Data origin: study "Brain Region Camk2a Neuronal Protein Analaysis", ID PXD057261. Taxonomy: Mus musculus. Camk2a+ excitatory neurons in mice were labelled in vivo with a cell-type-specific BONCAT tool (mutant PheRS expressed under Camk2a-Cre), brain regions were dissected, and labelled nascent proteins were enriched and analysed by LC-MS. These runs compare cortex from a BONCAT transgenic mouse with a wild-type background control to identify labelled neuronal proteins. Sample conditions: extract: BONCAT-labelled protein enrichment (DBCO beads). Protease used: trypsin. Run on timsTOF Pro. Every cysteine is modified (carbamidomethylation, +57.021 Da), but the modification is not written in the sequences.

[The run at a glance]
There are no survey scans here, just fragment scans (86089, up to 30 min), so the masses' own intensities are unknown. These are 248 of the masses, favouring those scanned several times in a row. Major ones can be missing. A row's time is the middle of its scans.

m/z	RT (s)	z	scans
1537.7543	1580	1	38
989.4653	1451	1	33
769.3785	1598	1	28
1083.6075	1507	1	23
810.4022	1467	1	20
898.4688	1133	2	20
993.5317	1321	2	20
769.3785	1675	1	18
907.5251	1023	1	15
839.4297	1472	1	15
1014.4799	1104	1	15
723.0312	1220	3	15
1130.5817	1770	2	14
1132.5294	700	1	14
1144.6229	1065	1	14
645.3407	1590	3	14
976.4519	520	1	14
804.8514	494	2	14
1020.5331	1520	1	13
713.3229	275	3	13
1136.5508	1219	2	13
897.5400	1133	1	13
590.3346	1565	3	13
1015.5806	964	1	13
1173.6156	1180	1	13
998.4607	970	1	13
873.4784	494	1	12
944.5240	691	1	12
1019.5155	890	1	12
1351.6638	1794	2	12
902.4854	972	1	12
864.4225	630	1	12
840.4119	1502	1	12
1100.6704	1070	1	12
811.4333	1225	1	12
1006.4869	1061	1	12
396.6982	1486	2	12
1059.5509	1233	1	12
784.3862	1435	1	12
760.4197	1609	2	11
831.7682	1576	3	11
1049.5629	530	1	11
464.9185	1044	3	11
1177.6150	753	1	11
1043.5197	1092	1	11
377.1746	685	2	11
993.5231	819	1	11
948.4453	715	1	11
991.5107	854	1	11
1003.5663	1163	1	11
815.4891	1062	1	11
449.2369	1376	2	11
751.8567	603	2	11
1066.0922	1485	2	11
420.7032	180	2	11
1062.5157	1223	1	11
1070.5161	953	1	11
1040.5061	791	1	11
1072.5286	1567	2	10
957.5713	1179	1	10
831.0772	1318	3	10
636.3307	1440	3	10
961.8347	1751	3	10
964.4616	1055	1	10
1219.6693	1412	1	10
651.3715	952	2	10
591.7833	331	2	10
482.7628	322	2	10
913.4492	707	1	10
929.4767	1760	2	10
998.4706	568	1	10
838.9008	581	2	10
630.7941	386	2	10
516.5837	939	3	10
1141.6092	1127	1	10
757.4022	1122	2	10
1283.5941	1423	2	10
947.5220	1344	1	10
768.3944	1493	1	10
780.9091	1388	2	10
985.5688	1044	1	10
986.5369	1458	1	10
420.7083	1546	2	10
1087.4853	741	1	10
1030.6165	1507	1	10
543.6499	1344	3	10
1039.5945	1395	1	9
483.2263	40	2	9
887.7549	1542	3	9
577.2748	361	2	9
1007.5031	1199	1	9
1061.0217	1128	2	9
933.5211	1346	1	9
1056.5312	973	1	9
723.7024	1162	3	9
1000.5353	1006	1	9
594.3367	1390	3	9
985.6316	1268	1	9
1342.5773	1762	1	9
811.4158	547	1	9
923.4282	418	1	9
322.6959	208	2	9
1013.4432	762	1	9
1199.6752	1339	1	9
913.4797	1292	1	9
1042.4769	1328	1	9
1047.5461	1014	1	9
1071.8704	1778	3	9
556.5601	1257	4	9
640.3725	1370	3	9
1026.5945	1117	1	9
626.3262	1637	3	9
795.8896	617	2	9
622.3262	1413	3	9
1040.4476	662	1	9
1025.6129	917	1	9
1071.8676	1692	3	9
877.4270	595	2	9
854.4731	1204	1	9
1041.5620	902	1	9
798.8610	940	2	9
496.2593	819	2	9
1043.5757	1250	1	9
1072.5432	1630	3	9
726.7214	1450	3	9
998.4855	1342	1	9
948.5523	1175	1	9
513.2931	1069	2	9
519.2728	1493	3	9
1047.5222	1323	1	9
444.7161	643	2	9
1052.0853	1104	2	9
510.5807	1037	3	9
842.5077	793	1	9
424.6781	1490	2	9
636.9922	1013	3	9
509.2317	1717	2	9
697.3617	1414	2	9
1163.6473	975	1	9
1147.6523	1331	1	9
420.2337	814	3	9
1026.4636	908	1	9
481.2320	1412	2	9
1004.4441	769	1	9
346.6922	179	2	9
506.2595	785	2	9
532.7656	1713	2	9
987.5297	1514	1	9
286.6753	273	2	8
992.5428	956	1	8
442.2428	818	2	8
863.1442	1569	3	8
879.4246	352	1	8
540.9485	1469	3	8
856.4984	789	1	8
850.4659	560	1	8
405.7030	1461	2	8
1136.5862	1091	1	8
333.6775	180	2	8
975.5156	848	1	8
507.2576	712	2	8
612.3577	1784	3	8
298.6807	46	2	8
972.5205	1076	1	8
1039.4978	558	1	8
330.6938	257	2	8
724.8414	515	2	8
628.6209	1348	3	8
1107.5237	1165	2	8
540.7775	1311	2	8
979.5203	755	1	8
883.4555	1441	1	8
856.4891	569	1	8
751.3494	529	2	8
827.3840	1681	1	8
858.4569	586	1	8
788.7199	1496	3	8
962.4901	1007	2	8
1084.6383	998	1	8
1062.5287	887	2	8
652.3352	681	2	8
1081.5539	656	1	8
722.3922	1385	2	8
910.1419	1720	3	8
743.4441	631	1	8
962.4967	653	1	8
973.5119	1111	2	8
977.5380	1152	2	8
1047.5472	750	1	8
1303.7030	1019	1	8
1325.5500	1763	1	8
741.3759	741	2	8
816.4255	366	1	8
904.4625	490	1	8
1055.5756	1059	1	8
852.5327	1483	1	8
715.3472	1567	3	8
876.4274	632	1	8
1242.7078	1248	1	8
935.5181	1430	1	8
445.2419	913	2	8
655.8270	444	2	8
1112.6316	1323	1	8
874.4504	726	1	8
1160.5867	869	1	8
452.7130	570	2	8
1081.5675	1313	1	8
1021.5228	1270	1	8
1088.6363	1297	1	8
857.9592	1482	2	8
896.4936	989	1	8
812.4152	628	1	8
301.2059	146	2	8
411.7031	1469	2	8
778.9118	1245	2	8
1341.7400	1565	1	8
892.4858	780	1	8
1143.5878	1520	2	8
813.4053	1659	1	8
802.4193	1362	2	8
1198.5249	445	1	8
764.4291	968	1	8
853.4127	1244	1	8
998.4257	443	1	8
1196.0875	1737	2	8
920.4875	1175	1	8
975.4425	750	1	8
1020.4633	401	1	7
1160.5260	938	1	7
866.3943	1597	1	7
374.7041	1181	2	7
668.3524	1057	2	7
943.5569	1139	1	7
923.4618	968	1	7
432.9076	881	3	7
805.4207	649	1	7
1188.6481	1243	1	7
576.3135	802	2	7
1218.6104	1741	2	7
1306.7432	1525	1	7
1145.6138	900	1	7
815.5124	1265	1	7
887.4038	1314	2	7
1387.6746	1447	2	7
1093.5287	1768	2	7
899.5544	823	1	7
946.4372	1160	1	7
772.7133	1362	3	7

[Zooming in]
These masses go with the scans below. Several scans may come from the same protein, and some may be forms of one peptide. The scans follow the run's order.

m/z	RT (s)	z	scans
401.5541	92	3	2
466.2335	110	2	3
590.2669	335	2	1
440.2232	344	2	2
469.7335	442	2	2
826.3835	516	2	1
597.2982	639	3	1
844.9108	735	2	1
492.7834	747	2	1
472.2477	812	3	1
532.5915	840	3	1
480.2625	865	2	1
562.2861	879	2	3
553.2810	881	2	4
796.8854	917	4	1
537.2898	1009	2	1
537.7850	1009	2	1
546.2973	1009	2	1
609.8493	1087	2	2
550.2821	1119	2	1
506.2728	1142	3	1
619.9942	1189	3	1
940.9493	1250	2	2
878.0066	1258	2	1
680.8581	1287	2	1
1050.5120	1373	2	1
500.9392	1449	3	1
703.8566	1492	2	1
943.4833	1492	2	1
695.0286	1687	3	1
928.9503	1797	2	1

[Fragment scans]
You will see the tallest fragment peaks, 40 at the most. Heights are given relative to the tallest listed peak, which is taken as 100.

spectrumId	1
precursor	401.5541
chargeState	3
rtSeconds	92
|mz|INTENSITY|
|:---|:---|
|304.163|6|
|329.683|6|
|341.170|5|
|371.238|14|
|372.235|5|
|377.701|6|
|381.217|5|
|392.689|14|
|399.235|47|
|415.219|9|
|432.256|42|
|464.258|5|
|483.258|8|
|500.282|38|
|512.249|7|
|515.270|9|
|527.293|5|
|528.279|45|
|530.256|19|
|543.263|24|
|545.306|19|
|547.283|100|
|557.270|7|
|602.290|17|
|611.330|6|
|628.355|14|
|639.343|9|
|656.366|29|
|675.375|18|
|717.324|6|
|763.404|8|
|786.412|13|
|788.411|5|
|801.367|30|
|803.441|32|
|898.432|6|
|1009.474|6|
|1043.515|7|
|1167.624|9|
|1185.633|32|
Fragment ions:
- 432.256: y3
- 547.283: y4
- 675.375: y5
- 803.441: y6
- 528.279: b5
- 656.366: b6
- 464.258: b8^2+
- 530.256: y4-NH3
- 329.683: y5-NH3^2+
- 786.412: y6-NH3
- 639.343: b6-NH3
- 500.282: a5
ID: AQLSQKDREK (strong)
Source protein: E3 ubiquitin-protein ligase TRAIP (Traip, Q8VIG6)

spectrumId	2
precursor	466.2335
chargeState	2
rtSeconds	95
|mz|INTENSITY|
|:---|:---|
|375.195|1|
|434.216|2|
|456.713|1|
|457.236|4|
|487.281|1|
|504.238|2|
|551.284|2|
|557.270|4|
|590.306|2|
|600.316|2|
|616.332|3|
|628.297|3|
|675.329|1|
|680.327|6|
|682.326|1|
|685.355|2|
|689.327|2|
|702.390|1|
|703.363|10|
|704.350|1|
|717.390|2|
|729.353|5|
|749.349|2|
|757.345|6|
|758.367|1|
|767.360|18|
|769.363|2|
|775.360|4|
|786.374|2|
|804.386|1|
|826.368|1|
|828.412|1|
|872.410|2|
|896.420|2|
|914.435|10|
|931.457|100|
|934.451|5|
Fragment ions:
- 375.195: y3
- 504.238: y4
- 775.360: y7
- 557.270: b5
- 628.297: b6
- 757.345: b7
- 729.353: a7
- 457.236: parent-H2O^2+
- 931.457: parent
ID: RAAEEAER (moderate); alternatively VGREDAER (very weak)
Source protein: Hepatocyte growth factor-regulated tyrosine kinase substrate (Hgs, Q99LI8), if the peptide is right

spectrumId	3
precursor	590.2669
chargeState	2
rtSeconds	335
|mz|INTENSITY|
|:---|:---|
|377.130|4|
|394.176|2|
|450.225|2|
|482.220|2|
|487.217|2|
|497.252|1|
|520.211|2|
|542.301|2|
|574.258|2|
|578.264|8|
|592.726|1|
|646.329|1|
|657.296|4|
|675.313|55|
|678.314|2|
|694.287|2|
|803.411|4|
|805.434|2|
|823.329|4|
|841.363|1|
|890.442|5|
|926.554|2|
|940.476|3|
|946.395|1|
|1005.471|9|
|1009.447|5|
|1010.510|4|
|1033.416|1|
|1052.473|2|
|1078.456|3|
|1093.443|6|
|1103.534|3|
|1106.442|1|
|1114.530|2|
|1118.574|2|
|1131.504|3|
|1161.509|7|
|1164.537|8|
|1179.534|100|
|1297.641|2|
Fragment ions:
- 394.176: y3
- 578.264: y5
- 675.313: y6
- 803.411: y7
- 890.442: y8
- 1005.471: y9
- 377.130: b4
- 946.395: b9
- 1033.416: b10
- 657.296: y6-H2O
- 487.217: b5-H2O
- 1179.534: parent
ID: SSDSKPPSCSK (very strong)
Source protein: Rho GTPase-activating protein 26 (Arhgap26, Q6ZQ82)

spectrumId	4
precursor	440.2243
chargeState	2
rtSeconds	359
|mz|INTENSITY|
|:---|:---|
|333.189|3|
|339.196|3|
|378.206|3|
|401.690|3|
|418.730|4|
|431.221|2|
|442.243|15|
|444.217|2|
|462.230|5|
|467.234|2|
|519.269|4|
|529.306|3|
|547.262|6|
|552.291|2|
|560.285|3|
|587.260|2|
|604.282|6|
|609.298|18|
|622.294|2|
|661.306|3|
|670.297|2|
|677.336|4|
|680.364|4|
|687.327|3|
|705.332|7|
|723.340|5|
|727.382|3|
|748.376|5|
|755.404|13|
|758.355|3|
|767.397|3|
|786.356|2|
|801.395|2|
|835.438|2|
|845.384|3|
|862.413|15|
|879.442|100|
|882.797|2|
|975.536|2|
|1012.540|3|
Fragment ions:
- 333.189: y3
- 462.230: y4
- 609.298: y5
- 547.262: b4
- 604.282: b5
- 705.332: b6
- 444.217: y4-H2O
- 748.376: y6-NH3
- 587.260: b5-NH3
- 687.327: b6-H2O
- 519.269: a4
- 677.336: a6
- 431.221: parent-H2O^2+
- 879.442: parent
ID: NRFEGTR (very strong)
Source protein: Rho GTPase-activating protein 26 (Arhgap26, Q6ZQ82) (or a close relative)

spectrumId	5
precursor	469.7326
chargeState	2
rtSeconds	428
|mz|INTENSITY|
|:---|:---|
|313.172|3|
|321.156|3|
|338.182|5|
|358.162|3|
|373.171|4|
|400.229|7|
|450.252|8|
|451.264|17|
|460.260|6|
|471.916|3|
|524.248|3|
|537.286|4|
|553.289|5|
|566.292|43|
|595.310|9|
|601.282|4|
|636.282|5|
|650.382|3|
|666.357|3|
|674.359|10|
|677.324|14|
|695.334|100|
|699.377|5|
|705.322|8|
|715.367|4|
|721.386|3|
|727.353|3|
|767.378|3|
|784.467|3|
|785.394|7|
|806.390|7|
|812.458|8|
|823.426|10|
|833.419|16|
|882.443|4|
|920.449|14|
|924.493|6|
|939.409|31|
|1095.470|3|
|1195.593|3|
Fragment ions:
- 338.182: y2
- 451.264: y3
- 566.292: y4
- 695.334: y5
- 823.426: y6
- 373.171: b3
- 601.282: b5
- 321.156: y2-NH3
- 677.324: y5-H2O
- 358.162: int. EDL
ID: DKEDLYR (very strong)
Source protein: Uncharacterized protein (2310061I04Rik, Q3UM69)

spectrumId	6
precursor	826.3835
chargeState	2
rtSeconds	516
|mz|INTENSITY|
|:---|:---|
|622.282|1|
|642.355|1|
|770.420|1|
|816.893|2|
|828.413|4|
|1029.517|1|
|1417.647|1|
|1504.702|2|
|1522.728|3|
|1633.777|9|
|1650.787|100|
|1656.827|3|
Fragment ions:
- 1522.728: y13
- 1504.702: y13-H2O
ID: EDSVTEEKEIEESK (weak)
Source protein: Zinc finger FYVE domain-containing protein (Zfyve9, A2A8R0), if the peptide is right
Likely also present: KYNTDCVQGLTHSK/2 at m/z 825.90, with b5 622.282, y6 642.355, y7 770.420, y9 1029.517, b12 1417.647

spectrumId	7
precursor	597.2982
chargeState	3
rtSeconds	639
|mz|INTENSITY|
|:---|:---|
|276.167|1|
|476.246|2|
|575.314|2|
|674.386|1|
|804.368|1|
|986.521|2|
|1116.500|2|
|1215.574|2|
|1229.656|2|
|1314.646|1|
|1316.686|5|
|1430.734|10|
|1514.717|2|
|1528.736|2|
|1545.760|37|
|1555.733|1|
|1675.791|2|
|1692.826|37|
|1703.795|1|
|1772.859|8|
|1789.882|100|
Fragment ions:
- 276.167: y2
- 476.246: y4
- 575.314: y5
- 674.386: y6
- 986.521: y9
- 1229.656: y11
- 1316.686: y12
- 1430.734: y13
- 1545.760: y14
- 1692.826: y15
- 804.368: b7
- 1116.500: b10
- 1215.574: b11
- 1314.646: b12
- 1514.717: b14
- 1528.736: y14-NH3
- 1675.791: y15-NH3
- 1789.882: parent
ID: PFDNSSRPSQVVAETR (very strong)
Source protein: Elongation factor 2 (Eef2, P58252)

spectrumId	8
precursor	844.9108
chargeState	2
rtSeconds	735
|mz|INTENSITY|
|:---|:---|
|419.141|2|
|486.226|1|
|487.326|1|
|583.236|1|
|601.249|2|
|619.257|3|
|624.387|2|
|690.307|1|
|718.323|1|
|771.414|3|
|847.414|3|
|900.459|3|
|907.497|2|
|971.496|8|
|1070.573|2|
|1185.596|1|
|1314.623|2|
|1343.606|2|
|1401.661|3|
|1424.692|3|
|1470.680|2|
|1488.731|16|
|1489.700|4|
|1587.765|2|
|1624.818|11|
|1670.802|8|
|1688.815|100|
Fragment ions:
- 487.326: y4
- 624.387: y5
- 771.414: y6
- 900.459: y7
- 971.496: y8
- 1070.573: y9
- 1185.596: y10
- 1314.623: y11
- 1401.661: y12
- 1587.765: y14
- 619.257: b6
- 718.323: b7
- 907.497: y8-CH4SO
- 1424.692: y13-CH4SO
- 1470.680: y13-H2O
- 486.226: b5-H2O
- 601.249: b6-H2O
- 1688.815: parent
ID: TVSSEDVAEM(ox)HNILK (very strong)
Source protein: Phosphatidylinositol 5-phosphate 4-kinase type-2 beta (Pip4k2b, Q80XI4)

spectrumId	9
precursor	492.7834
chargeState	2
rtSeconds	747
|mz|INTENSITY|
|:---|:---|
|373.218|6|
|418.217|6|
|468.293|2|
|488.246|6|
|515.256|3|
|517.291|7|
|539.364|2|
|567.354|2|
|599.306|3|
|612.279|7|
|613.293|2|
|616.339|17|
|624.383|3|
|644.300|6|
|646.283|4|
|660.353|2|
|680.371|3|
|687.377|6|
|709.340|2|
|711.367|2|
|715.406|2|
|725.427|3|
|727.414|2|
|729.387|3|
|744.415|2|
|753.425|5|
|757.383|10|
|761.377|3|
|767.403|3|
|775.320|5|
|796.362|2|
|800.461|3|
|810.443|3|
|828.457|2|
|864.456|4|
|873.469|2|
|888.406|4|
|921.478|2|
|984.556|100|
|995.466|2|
Fragment ions: no assignments
ID: no reliable match

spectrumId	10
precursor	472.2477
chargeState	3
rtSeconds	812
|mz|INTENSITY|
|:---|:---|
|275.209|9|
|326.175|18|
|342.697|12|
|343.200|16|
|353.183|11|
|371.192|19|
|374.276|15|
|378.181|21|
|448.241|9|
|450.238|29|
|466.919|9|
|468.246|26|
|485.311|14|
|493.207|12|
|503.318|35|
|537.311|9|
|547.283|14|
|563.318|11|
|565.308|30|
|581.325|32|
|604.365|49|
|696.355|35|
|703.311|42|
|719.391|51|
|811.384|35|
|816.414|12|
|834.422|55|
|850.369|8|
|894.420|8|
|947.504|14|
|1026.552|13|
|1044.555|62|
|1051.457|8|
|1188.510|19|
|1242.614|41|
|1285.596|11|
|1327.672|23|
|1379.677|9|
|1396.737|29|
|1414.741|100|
Fragment ions:
- 275.209: y2
- 374.276: y3
- 503.318: y4
- 719.391: y6
- 696.355: b6
- 485.311: y4-H2O
- 894.420: b8-H2O
- 1414.741: parent
ID: FSFSRAESEVKK (strong)
Source protein: Endonuclease 8-like 3 (Neil3, Q8K203)

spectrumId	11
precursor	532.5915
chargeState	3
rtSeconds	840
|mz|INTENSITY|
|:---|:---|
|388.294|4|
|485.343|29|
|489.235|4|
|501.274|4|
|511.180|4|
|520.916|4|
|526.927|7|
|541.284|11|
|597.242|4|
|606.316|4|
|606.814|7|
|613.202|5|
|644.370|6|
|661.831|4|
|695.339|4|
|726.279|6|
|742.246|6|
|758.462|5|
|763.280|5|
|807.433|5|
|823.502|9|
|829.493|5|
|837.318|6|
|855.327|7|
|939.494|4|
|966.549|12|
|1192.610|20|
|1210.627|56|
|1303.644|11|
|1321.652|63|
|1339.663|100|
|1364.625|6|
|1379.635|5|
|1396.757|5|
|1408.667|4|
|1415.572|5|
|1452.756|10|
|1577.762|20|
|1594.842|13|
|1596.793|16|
Fragment ions:
- 388.294: y3
- 485.343: y4
- 758.462: y6
- 829.493: y7
- 966.549: y8
- 541.284: y9^2+
- 1210.627: y10
- 1339.663: y11
- 1452.756: y12
- 1192.610: y10-H2O
- 1321.652: y11-H2O
- 661.831: y11-NH3^2+
- 526.927: parent-NH3^3+
- 511.180: int. EEDH
ID: (fo)-DLEEDHACIPIKK (strong)
Source protein: Elongation factor 2 (Eef2, P58252)

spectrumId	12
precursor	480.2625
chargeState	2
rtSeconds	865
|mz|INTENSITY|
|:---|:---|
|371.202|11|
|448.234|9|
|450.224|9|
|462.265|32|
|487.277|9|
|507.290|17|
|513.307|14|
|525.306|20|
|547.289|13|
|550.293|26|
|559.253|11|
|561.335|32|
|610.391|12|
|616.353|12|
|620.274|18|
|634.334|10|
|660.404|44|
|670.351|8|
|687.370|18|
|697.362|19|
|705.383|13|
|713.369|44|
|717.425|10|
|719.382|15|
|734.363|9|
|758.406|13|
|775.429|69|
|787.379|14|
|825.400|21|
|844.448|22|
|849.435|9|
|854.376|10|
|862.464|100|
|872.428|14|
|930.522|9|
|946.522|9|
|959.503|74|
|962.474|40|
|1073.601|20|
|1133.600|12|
Fragment ions:
- 462.265: y4
- 561.335: y5
- 660.404: y6
- 775.429: y7
- 862.464: y8
- 758.406: y7-NH3
- 844.448: y8-H2O
ID: PSDVVTSVR (very strong)
Source protein: Ornithine aminotransferase, mitochondrial (Oat, P29758)

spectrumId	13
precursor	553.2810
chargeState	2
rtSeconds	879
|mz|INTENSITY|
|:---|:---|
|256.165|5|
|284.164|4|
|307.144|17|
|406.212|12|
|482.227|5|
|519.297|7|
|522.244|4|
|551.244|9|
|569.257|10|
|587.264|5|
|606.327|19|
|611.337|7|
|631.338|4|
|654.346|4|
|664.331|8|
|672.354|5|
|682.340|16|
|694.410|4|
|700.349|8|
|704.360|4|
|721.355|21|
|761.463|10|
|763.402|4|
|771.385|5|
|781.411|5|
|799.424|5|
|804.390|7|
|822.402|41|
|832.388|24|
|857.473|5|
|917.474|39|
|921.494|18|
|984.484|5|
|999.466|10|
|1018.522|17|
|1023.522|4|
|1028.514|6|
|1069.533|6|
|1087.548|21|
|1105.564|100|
Fragment ions:
- 307.144: y2
- 406.212: y3
- 519.297: y4
- 606.327: y5
- 721.355: y6
- 822.402: y7
- 1018.522: y9
- 284.164: b3
- 587.264: b6
- 700.349: b7
- 799.424: b8
- 804.390: y7-H2O
- 917.474: y8-H2O
- 482.227: b5-H2O
- 569.257: b6-H2O
- 682.340: b7-H2O
- 781.411: b8-H2O
- 256.165: a3
- 672.354: a7
ID: ST(-h2o)LTDSLVCK (weak); alternatively STLT(-h2o)DSLVCK (very weak); alternatively S(-h2o)TLTDSLVCK (very weak)
Source protein: Elongation factor 2 (Eef2, P58252), if the peptide is right

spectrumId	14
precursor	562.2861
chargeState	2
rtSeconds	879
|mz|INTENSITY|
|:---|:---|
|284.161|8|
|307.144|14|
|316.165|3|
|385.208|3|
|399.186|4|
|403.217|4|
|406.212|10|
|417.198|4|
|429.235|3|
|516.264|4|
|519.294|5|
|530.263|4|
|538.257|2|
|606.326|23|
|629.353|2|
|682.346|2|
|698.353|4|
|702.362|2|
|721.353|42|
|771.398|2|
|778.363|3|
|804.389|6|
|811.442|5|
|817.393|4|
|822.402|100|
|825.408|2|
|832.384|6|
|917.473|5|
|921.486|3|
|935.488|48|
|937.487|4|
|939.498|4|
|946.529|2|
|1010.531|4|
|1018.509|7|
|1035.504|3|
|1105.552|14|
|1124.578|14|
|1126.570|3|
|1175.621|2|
Fragment ions:
- 307.144: y2
- 406.212: y3
- 519.294: y4
- 606.326: y5
- 721.353: y6
- 822.402: y7
- 935.488: y8
- 403.217: b4
- 804.389: y7-H2O
- 917.473: y8-H2O
- 1018.509: y9-H2O
- 284.161: b3-H2O
- 385.208: b4-H2O
- 417.198: int. LTDS
ID: STLTDSLVCK (very strong)
Source protein: Elongation factor 2 (Eef2, P58252)

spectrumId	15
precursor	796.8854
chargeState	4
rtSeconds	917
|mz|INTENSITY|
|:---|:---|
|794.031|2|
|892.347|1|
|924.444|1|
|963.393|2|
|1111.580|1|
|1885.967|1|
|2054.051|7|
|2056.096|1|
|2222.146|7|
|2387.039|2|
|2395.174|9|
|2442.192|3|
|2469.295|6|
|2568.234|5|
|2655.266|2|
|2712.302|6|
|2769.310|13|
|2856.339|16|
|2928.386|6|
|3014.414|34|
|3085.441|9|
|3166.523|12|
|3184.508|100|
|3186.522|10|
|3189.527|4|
Fragment ions:
- 1885.967: y15
- 2054.051: y17
- 2222.146: y19
- 1111.580: y19^2+
- 2568.234: y22
- 2655.266: y23
- 2712.302: y24
- 2769.310: y25
- 2856.339: y26
- 3014.414: y28
- 3085.441: y29
- 892.347: b10
- 963.393: b11
- 3184.508: parent
ID: VASASGGSCDAPAPAPFNHRPGRPYCPFIK (strong)
Source protein: Drebrin (Dbn1, Q9QXS6)

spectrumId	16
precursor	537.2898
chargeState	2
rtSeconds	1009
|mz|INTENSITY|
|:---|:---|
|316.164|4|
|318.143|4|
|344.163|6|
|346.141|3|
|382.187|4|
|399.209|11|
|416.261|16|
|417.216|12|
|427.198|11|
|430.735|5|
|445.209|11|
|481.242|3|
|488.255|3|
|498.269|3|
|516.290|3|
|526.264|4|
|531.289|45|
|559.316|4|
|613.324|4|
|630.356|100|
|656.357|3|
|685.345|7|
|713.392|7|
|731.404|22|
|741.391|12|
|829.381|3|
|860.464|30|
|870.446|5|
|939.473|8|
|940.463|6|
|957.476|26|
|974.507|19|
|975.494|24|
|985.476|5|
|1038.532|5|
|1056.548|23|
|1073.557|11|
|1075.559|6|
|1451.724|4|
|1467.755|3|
Fragment ions:
- 416.261: y3
- 531.289: y4
- 630.356: y5
- 713.392: y6
- 860.464: y7
- 430.735: y7^2+
- 974.507: y8
- 613.324: y5-NH3
- 957.476: y8-NH3
- 344.163: b3-NH3
- 427.198: b4-NH3
- 526.264: b5-NH3
- 445.209: int. FT(-h2o)VD
ID: VNFT(-h2o)VDQIR (moderate)
Source protein: Elongation factor 2 (Eef2, P58252), if the peptide is right

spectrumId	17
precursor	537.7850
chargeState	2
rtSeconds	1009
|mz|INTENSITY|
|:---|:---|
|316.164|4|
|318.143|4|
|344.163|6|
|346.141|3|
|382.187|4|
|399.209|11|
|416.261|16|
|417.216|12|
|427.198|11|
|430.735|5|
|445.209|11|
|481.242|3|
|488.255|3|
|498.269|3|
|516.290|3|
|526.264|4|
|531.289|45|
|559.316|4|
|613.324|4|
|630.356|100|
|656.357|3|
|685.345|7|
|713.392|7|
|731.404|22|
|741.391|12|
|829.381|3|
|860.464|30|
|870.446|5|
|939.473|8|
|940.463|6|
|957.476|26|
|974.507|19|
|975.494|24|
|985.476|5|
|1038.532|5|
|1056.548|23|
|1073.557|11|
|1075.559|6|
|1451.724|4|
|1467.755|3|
Fragment ions:
- 416.261: y3
- 531.289: y4
- 630.356: y5
- 731.404: y6
- 975.494: y8
- 488.255: y8^2+
- 344.163: b3
- 445.209: b4
- 613.324: y5-NH3
- 713.392: y6-H2O
- 860.464: y7-H2O
- 430.735: y7-H2O^2+
- 957.476: y8-H2O
- 427.198: b4-H2O
- 526.264: b5-H2O
- 316.164: a3
- 417.216: a4
- 346.141: int. N(-nh3)FT
ID: VN(-nh3)FTVDQIR (moderate)
Source protein: Elongation factor 2 (Eef2, P58252), if the peptide is right

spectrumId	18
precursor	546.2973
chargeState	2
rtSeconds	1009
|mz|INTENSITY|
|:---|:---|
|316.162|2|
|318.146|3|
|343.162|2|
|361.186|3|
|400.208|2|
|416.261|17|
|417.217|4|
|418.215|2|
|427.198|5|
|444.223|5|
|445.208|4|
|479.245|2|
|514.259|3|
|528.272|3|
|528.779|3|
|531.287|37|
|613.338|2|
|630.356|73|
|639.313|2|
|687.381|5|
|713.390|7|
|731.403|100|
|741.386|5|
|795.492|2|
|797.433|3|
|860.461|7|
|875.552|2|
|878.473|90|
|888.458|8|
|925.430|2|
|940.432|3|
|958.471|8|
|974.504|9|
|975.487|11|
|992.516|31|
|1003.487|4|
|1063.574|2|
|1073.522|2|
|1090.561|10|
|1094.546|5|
Fragment ions:
- 416.261: y3
- 531.287: y4
- 630.356: y5
- 731.403: y6
- 878.473: y7
- 992.516: y8
- 361.186: b3
- 514.259: y4-NH3
- 713.390: y6-H2O
- 860.461: y7-H2O
- 974.504: y8-H2O
- 975.487: y8-NH3
- 444.223: b4-H2O
- 445.208: b4-NH3
- 343.162: int. VDQ
ID: VNFTVDQIR (very strong)
Source protein: Elongation factor 2 (Eef2, P58252)

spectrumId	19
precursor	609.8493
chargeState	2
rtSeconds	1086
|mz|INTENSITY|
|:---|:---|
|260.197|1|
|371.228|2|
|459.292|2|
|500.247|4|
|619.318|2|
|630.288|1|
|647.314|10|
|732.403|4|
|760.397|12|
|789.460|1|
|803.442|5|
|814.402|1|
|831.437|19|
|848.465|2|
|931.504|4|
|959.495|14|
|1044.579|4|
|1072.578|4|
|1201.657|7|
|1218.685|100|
Fragment ions:
- 260.197: y2
- 459.292: y4
- 500.247: b4
- 647.314: b5
- 760.397: b6
- 831.437: b7
- 959.495: b8
- 1072.578: b9
- 371.228: y3-NH3
- 1044.579: y9-H2O
- 630.288: b5-NH3
- 814.402: b7-NH3
- 619.318: a5
- 732.403: a6
- 803.442: a7
- 931.504: a8
- 1218.685: parent
ID: RDVEFLAQLK (very strong)
Source protein: Phosphatidylinositol 5-phosphate 4-kinase type-2 beta (Pip4k2b, Q80XI4)

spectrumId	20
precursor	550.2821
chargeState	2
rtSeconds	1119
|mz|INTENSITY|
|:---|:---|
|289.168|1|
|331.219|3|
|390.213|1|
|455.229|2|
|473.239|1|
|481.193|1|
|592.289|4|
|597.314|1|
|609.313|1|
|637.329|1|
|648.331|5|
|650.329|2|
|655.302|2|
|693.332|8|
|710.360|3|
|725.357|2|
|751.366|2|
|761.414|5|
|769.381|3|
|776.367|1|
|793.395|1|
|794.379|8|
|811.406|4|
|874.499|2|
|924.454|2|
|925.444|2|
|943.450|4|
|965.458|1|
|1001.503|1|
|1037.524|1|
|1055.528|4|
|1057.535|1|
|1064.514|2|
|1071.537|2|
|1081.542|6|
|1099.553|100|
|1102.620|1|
Fragment ions:
- 331.219: y2
- 609.313: y4
- 710.360: y5
- 811.406: y6
- 925.444: b7
- 592.289: y4-NH3
- 693.332: y5-NH3
- 793.395: y6-H2O
- 794.379: y6-NH3
- 473.239: b4-H2O
- 1099.553: parent
ID: (fo)-FLTTYDRR (strong)
Source protein: Phosphatidylinositol 5-phosphate 4-kinase type-2 beta (Pip4k2b, Q80XI4)

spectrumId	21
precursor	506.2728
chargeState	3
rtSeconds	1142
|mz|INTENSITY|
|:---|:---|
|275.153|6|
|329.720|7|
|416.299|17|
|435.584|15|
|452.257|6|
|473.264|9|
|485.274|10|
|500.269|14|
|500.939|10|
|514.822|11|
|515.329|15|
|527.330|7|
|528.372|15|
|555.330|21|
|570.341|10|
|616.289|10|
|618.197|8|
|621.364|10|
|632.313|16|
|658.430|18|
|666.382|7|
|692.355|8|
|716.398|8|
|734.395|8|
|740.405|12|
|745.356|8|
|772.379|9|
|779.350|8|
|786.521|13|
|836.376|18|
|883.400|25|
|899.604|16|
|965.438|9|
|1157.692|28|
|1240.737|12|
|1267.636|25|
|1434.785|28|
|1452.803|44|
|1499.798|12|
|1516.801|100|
Fragment ions:
- 416.299: y3
- 658.430: y5
- 329.720: y5^2+
- 786.521: y6
- 899.604: y7
- 514.822: y8^2+
- 1157.692: y9
- 435.584: y10^3+
- 618.197: b5
- 570.341: y9-H2O^2+
- 500.269: parent-H2O^3+
- 1516.801: parent
ID: (pyro)-QTM(ox)EELKELLKR (very strong)
Source protein: Hepatocyte growth factor-regulated tyrosine kinase substrate (Hgs, Q99LI8)

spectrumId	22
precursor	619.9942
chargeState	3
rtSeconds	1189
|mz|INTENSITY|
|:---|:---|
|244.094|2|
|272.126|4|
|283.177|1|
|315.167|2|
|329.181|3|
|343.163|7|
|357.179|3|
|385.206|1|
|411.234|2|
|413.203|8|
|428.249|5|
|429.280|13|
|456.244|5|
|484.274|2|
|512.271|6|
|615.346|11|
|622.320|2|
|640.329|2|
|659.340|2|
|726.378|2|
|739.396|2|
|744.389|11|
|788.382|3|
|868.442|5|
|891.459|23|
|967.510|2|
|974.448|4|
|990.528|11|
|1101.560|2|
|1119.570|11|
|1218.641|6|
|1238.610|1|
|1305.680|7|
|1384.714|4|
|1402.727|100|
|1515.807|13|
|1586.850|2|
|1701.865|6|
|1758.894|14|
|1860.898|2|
Fragment ions:
- 429.280: y4
- 615.346: y6
- 744.389: y7
- 891.459: y8
- 990.528: y9
- 1119.570: y10
- 1218.641: y11
- 1305.680: y12
- 1402.727: y13
- 1515.807: y14
- 1586.850: y15
- 1701.865: y16
- 1758.894: y17
- 272.126: b3
- 343.163: b4
- 456.244: b5
- 640.329: b7
- 739.396: b8
- 868.442: b9
- 967.510: b10
- 726.378: y7-H2O
- 1101.560: y10-H2O
- 1384.714: y13-H2O
- 622.320: b7-H2O
- 315.167: a4
- 428.249: a5
- 244.094: int. GDA
- 283.177: int. PGK
- 357.179: int. GDAI
- 413.203: int. PSVE
- 512.271: int. PSVEV
- 659.340: int. PSVEVF
ID: VGDAIPSVEVFEGEPGKK (very strong)
Source protein: Peroxiredoxin-5, mitochondrial (Prdx5, P99029)

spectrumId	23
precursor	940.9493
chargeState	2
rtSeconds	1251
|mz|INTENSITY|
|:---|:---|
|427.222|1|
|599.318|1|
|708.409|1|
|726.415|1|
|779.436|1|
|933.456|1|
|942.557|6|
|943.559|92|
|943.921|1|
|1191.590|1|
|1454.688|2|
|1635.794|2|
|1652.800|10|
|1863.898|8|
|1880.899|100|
Fragment ions:
- 1454.688: y12
- 1652.800: y14
- 427.222: b4
- 1635.794: y14-NH3
- 1880.899: parent
ID: DLPTFKDNDFLNEGQK (weak)
Source protein: Phosphatidylinositol 5-phosphate 4-kinase type-2 beta (Pip4k2b, Q80XI4), if the peptide is right

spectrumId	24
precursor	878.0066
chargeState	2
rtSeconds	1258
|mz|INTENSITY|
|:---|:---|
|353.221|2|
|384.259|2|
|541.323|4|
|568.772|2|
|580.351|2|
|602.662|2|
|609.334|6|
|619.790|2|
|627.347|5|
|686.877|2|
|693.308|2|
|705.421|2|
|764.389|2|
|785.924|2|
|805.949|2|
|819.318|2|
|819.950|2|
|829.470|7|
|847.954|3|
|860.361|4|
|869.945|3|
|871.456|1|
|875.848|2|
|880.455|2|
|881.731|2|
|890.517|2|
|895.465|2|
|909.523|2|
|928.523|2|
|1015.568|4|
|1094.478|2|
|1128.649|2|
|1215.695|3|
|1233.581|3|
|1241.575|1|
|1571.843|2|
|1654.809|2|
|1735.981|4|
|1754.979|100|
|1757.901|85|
Fragment ions:
- 829.470: y8
- 928.523: y9
- 1015.568: y10
- 1128.649: y11
- 1215.695: y12
- 785.924: y15^2+
- 627.347: b6
- 609.334: b6-H2O
ID: IANLQSISVPFGGARPK (strong)
Source protein: Zinc finger FYVE domain-containing protein (Zfyve9, A2A8R0)

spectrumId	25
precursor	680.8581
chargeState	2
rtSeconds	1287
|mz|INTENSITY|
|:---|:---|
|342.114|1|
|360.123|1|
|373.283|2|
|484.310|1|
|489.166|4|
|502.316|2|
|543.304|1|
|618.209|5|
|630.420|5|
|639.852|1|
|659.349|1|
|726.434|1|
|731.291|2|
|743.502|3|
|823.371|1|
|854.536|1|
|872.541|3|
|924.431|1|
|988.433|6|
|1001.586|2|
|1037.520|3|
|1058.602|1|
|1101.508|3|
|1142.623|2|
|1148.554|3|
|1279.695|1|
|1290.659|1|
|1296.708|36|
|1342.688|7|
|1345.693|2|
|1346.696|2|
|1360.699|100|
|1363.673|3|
Against scan 21, this peptide measures about 156.09 Da lighter. Shared peaks include scan 21's b5. Moved by the same mass: that scan's y6 to 630.420 (y5 here), y7 to 743.502 (y6 here), y9 to 1001.586 (y8 here).
Fragment ions:
- 373.283: y3
- 630.420: y5
- 743.502: y6
- 872.541: y7
- 1001.586: y8
- 360.123: b3
- 489.166: b4
- 618.209: b5
- 731.291: b6
- 988.433: b8
- 1101.508: b9
- 484.310: y4-H2O
- 854.536: y7-H2O
- 342.114: b3-H2O
- 924.431: b8-CH4SO
- 1037.520: b9-CH4SO
- 1360.699: parent
ID: (pyro)-QTM(ox)EELKELLK (very strong)
Source protein: Hepatocyte growth factor-regulated tyrosine kinase substrate (Hgs, Q99LI8)

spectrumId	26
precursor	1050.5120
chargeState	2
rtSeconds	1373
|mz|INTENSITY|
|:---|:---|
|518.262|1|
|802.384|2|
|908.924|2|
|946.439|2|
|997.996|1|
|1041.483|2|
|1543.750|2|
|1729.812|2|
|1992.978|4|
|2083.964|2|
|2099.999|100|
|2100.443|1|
Fragment ions:
- 518.262: y4
- 802.384: y6
- 946.439: y8
- 1543.750: y14
- 1729.812: y16
- 908.924: y17^2+
- 1041.483: b11
- 2099.999: parent
ID: (fo)-LAASGEGGLQELSGHFENQK (very weak)
Source protein: Drebrin (Dbn1, Q9QXS6), if the peptide is right

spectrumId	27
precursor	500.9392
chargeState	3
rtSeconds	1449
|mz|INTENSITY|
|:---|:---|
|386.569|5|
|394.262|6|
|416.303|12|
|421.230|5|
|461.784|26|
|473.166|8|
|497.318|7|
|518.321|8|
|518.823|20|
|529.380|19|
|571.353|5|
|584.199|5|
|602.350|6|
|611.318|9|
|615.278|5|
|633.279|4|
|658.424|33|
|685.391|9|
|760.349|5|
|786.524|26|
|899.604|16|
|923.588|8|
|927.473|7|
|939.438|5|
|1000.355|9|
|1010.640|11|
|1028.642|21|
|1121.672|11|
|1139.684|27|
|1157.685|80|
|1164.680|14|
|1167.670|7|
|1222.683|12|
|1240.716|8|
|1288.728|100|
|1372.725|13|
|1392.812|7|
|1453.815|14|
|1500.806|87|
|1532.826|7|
Relative to scan 21, this peptide measures about 16.00 Da lighter. Shared peaks include that scan's y3, y5, y6, y7 and y9.
Fragment ions:
- 416.303: y3
- 529.380: y4
- 658.424: y5
- 786.524: y6
- 899.604: y7
- 1028.642: y8
- 1157.685: y9
- 386.569: y9^3+
- 1288.728: y10
- 473.166: b4
- 1010.640: y8-H2O
- 1139.684: y9-H2O
- 1372.725: y11-NH3
- 584.199: b5-H2O
- 1500.806: parent
ID: (pyro)-QTMEELKELLKR (very strong)
Source protein: Hepatocyte growth factor-regulated tyrosine kinase substrate (Hgs, Q99LI8)

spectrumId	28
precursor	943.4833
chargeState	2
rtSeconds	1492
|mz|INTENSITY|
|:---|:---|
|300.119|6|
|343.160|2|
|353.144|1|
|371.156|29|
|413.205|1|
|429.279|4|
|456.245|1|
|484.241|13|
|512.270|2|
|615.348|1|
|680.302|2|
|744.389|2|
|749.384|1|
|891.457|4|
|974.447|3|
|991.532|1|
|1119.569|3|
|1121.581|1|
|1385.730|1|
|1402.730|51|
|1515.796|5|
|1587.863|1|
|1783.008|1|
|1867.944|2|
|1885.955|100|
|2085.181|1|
Fragment ions:
- 429.279: y4
- 615.348: y6
- 744.389: y7
- 891.457: y8
- 1119.569: y10
- 1402.730: y13
- 1515.796: y14
- 300.119: b3
- 371.156: b4
- 484.241: b5
- 353.144: b4-H2O
- 749.384: b8-H2O
- 343.160: a4
- 456.245: a5
- 1885.955: parent
- 413.205: int. PSVE
- 512.270: int. PSVEV
ID: (fo)-VGDAIPSVEVFEGEPGKK (weak)
Source protein: Peroxiredoxin-5, mitochondrial (Prdx5, P99029), if the peptide is right

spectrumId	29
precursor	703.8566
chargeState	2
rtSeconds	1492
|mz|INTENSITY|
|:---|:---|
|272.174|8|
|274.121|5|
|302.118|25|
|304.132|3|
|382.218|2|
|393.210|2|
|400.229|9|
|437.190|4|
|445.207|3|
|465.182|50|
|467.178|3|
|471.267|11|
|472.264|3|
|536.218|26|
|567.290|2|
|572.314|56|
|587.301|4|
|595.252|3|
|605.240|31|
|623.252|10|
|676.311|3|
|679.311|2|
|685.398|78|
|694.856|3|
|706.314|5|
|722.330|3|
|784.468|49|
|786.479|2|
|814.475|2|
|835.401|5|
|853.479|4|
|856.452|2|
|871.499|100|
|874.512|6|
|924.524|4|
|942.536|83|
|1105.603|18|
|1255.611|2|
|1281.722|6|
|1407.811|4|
Fragment ions:
- 272.174: y2
- 400.229: y3
- 471.267: y4
- 572.314: y5
- 685.398: y6
- 784.468: y7
- 871.499: y8
- 942.536: y9
- 1105.603: y10
- 302.118: b2
- 465.182: b3
- 536.218: b4
- 623.252: b5
- 835.401: b7
- 382.218: y3-H2O
- 853.479: y8-H2O
- 924.524: y9-H2O
- 605.240: b5-H2O
- 274.121: a2
- 437.190: a3
- 595.252: a5
- 694.856: parent-H2O^2+
ID: (fo)-CLYASVLTAQPR (strong)
Source protein: Elongation factor 2 (Eef2, P58252)

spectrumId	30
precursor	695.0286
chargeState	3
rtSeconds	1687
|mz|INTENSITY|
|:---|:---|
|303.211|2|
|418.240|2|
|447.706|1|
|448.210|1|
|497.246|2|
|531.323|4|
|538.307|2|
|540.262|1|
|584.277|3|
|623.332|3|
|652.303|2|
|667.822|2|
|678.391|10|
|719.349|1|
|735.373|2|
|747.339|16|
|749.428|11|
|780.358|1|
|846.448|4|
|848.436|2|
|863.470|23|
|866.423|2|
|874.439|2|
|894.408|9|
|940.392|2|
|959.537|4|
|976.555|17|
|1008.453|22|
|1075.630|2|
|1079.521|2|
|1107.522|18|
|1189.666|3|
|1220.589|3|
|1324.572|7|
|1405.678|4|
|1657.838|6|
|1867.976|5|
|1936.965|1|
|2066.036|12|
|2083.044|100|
Fragment ions:
- 303.211: y2
- 418.240: y3
- 531.323: y4
- 678.391: y5
- 749.428: y6
- 863.470: y7
- 976.555: y8
- 1075.630: y9
- 538.307: y9^2+
- 1189.666: y10
- 497.246: b4
- 584.277: b5
- 747.339: b6
- 894.408: b7
- 447.706: b7^2+
- 1008.453: b8
- 1107.522: b9
- 1220.589: b10
- 667.822: b11^2+
- 1405.678: b12
- 1936.965: b16
- 846.448: y7-NH3
- 959.537: y8-NH3
- 719.349: a6
- 1079.521: a9
- 448.210: b7^2+ isotope
ID: RQPDSYFNVLNAFLDRK (very strong)
Source protein: Cysteine protease ATG4B (Atg4b, Q8BGE6)

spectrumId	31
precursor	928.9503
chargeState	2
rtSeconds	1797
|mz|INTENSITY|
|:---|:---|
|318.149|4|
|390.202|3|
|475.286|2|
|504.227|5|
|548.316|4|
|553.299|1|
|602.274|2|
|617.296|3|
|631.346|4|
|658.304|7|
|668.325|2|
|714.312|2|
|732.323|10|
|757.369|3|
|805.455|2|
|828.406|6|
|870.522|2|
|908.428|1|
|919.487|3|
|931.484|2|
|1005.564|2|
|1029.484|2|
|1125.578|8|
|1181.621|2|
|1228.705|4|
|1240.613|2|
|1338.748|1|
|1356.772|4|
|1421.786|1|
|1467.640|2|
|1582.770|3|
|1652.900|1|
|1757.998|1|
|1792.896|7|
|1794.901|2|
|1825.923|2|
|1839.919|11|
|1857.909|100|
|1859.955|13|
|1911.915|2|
Fragment ions:
- 658.304: y5
- 757.369: y6
- 828.406: y7
- 1125.578: y10
- 1240.613: y11
- 318.149: b3
- 617.296: b6
- 732.323: b7
- 1029.484: b10
- 553.299: b6-CH4SO
- 668.325: b7-CH4SO
- 714.312: b7-H2O
ID: M(ox)GIGELDPSIAVGFFCK (strong)
Source protein: Cysteine protease ATG4B (Atg4b, Q8BGE6)

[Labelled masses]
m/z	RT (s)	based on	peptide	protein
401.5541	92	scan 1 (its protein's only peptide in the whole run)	AQLSQKDREK	Traip (rests on one peptide)
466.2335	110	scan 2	RAAEEAER (uncertain)	Hgs, if the peptide is right
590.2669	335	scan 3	SSDSKPPSCSK	Arhgap26
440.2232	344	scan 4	NRFEGTR	Arhgap26 (or a close relative)
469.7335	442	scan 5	DKEDLYR	Uncharacterized protein (Q3UM69)
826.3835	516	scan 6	EDSVTEEKEIEESK (uncertain)	Zfyve9, if the peptide is right
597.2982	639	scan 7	PFDNSSRPSQVVAETR	Eef2
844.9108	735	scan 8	TVSSEDVAEM(ox)HNILK	Pip4k2b
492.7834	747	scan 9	unlabelled	-
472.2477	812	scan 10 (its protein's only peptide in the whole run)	FSFSRAESEVKK	Neil3 (rests on one peptide)
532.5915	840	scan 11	(fo)-DLEEDHACIPIKK	Eef2
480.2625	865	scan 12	PSDVVTSVR	Oat
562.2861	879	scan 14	STLTDSLVCK	Eef2
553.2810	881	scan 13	ST(-h2o)LTDSLVCK (only a guess)	Eef2, if the peptide is right
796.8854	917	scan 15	VASASGGSCDAPAPAPFNHRPGRPYCPFIK	Dbn1
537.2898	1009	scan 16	VNFT(-h2o)VDQIR (uncertain)	Eef2, if the peptide is right
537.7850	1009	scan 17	VN(-nh3)FTVDQIR (uncertain)	Eef2, if the peptide is right
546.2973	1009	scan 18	VNFTVDQIR	Eef2
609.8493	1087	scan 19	RDVEFLAQLK	Pip4k2b
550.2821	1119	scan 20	(fo)-FLTTYDRR	Pip4k2b
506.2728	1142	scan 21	(pyro)-QTM(ox)EELKELLKR	Hgs
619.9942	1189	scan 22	VGDAIPSVEVFEGEPGKK	Prdx5
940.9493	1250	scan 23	DLPTFKDNDFLNEGQK (uncertain)	Pip4k2b, if the peptide is right
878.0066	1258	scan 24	IANLQSISVPFGGARPK	Zfyve9
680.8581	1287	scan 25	(pyro)-QTM(ox)EELKELLK	Hgs
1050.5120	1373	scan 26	(fo)-LAASGEGGLQELSGHFENQK (only a guess)	Dbn1, if the peptide is right
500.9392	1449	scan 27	(pyro)-QTMEELKELLKR	Hgs
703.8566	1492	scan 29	(fo)-CLYASVLTAQPR	Eef2
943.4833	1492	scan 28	(fo)-VGDAIPSVEVFEGEPGKK (only a guess)	Prdx5, if the peptide is right
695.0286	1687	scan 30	RQPDSYFNVLNAFLDRK	Atg4b
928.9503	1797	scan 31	M(ox)GIGELDPSIAVGFFCK	Atg4b

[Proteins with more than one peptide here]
- Scans 3 and 4: 2 peptides of Rho GTPase-activating protein 26 (Arhgap26, Q6ZQ82). These scans cover residues 237-243 and 588-598 of its 814 residues. 1 of the peptides could also come from a close relative.
- Scans 7, 11, 14, 18 and 29: 5 peptides of Elongation factor 2 (Eef2, P58252). These scans cover residues 2-10, 33-42, 560-572, 728-739 and 824-839 of its 858 residues. Scans 13, 16 and 17 may belong here too.
- Scans 8, 19 and 20: 3 peptides of Phosphatidylinositol 5-phosphate 4-kinase type-2 beta (Pip4k2b, Q80XI4). These scans cover residues 139-146, 151-165 and 266-275 of its 416 residues. Scan 23 may belong here too.
- Scans 21, 25 and 27: 2 peptides of Hepatocyte growth factor-regulated tyrosine kinase substrate (Hgs, Q99LI8). These scans cover residues 87-98 of its 775 residues. Scan 2 may belong here too.
- Scans 30 and 31: 2 peptides of Cysteine protease ATG4B (Atg4b, Q8BGE6). These scans cover residues 103-119 and 308-324 of its 393 residues.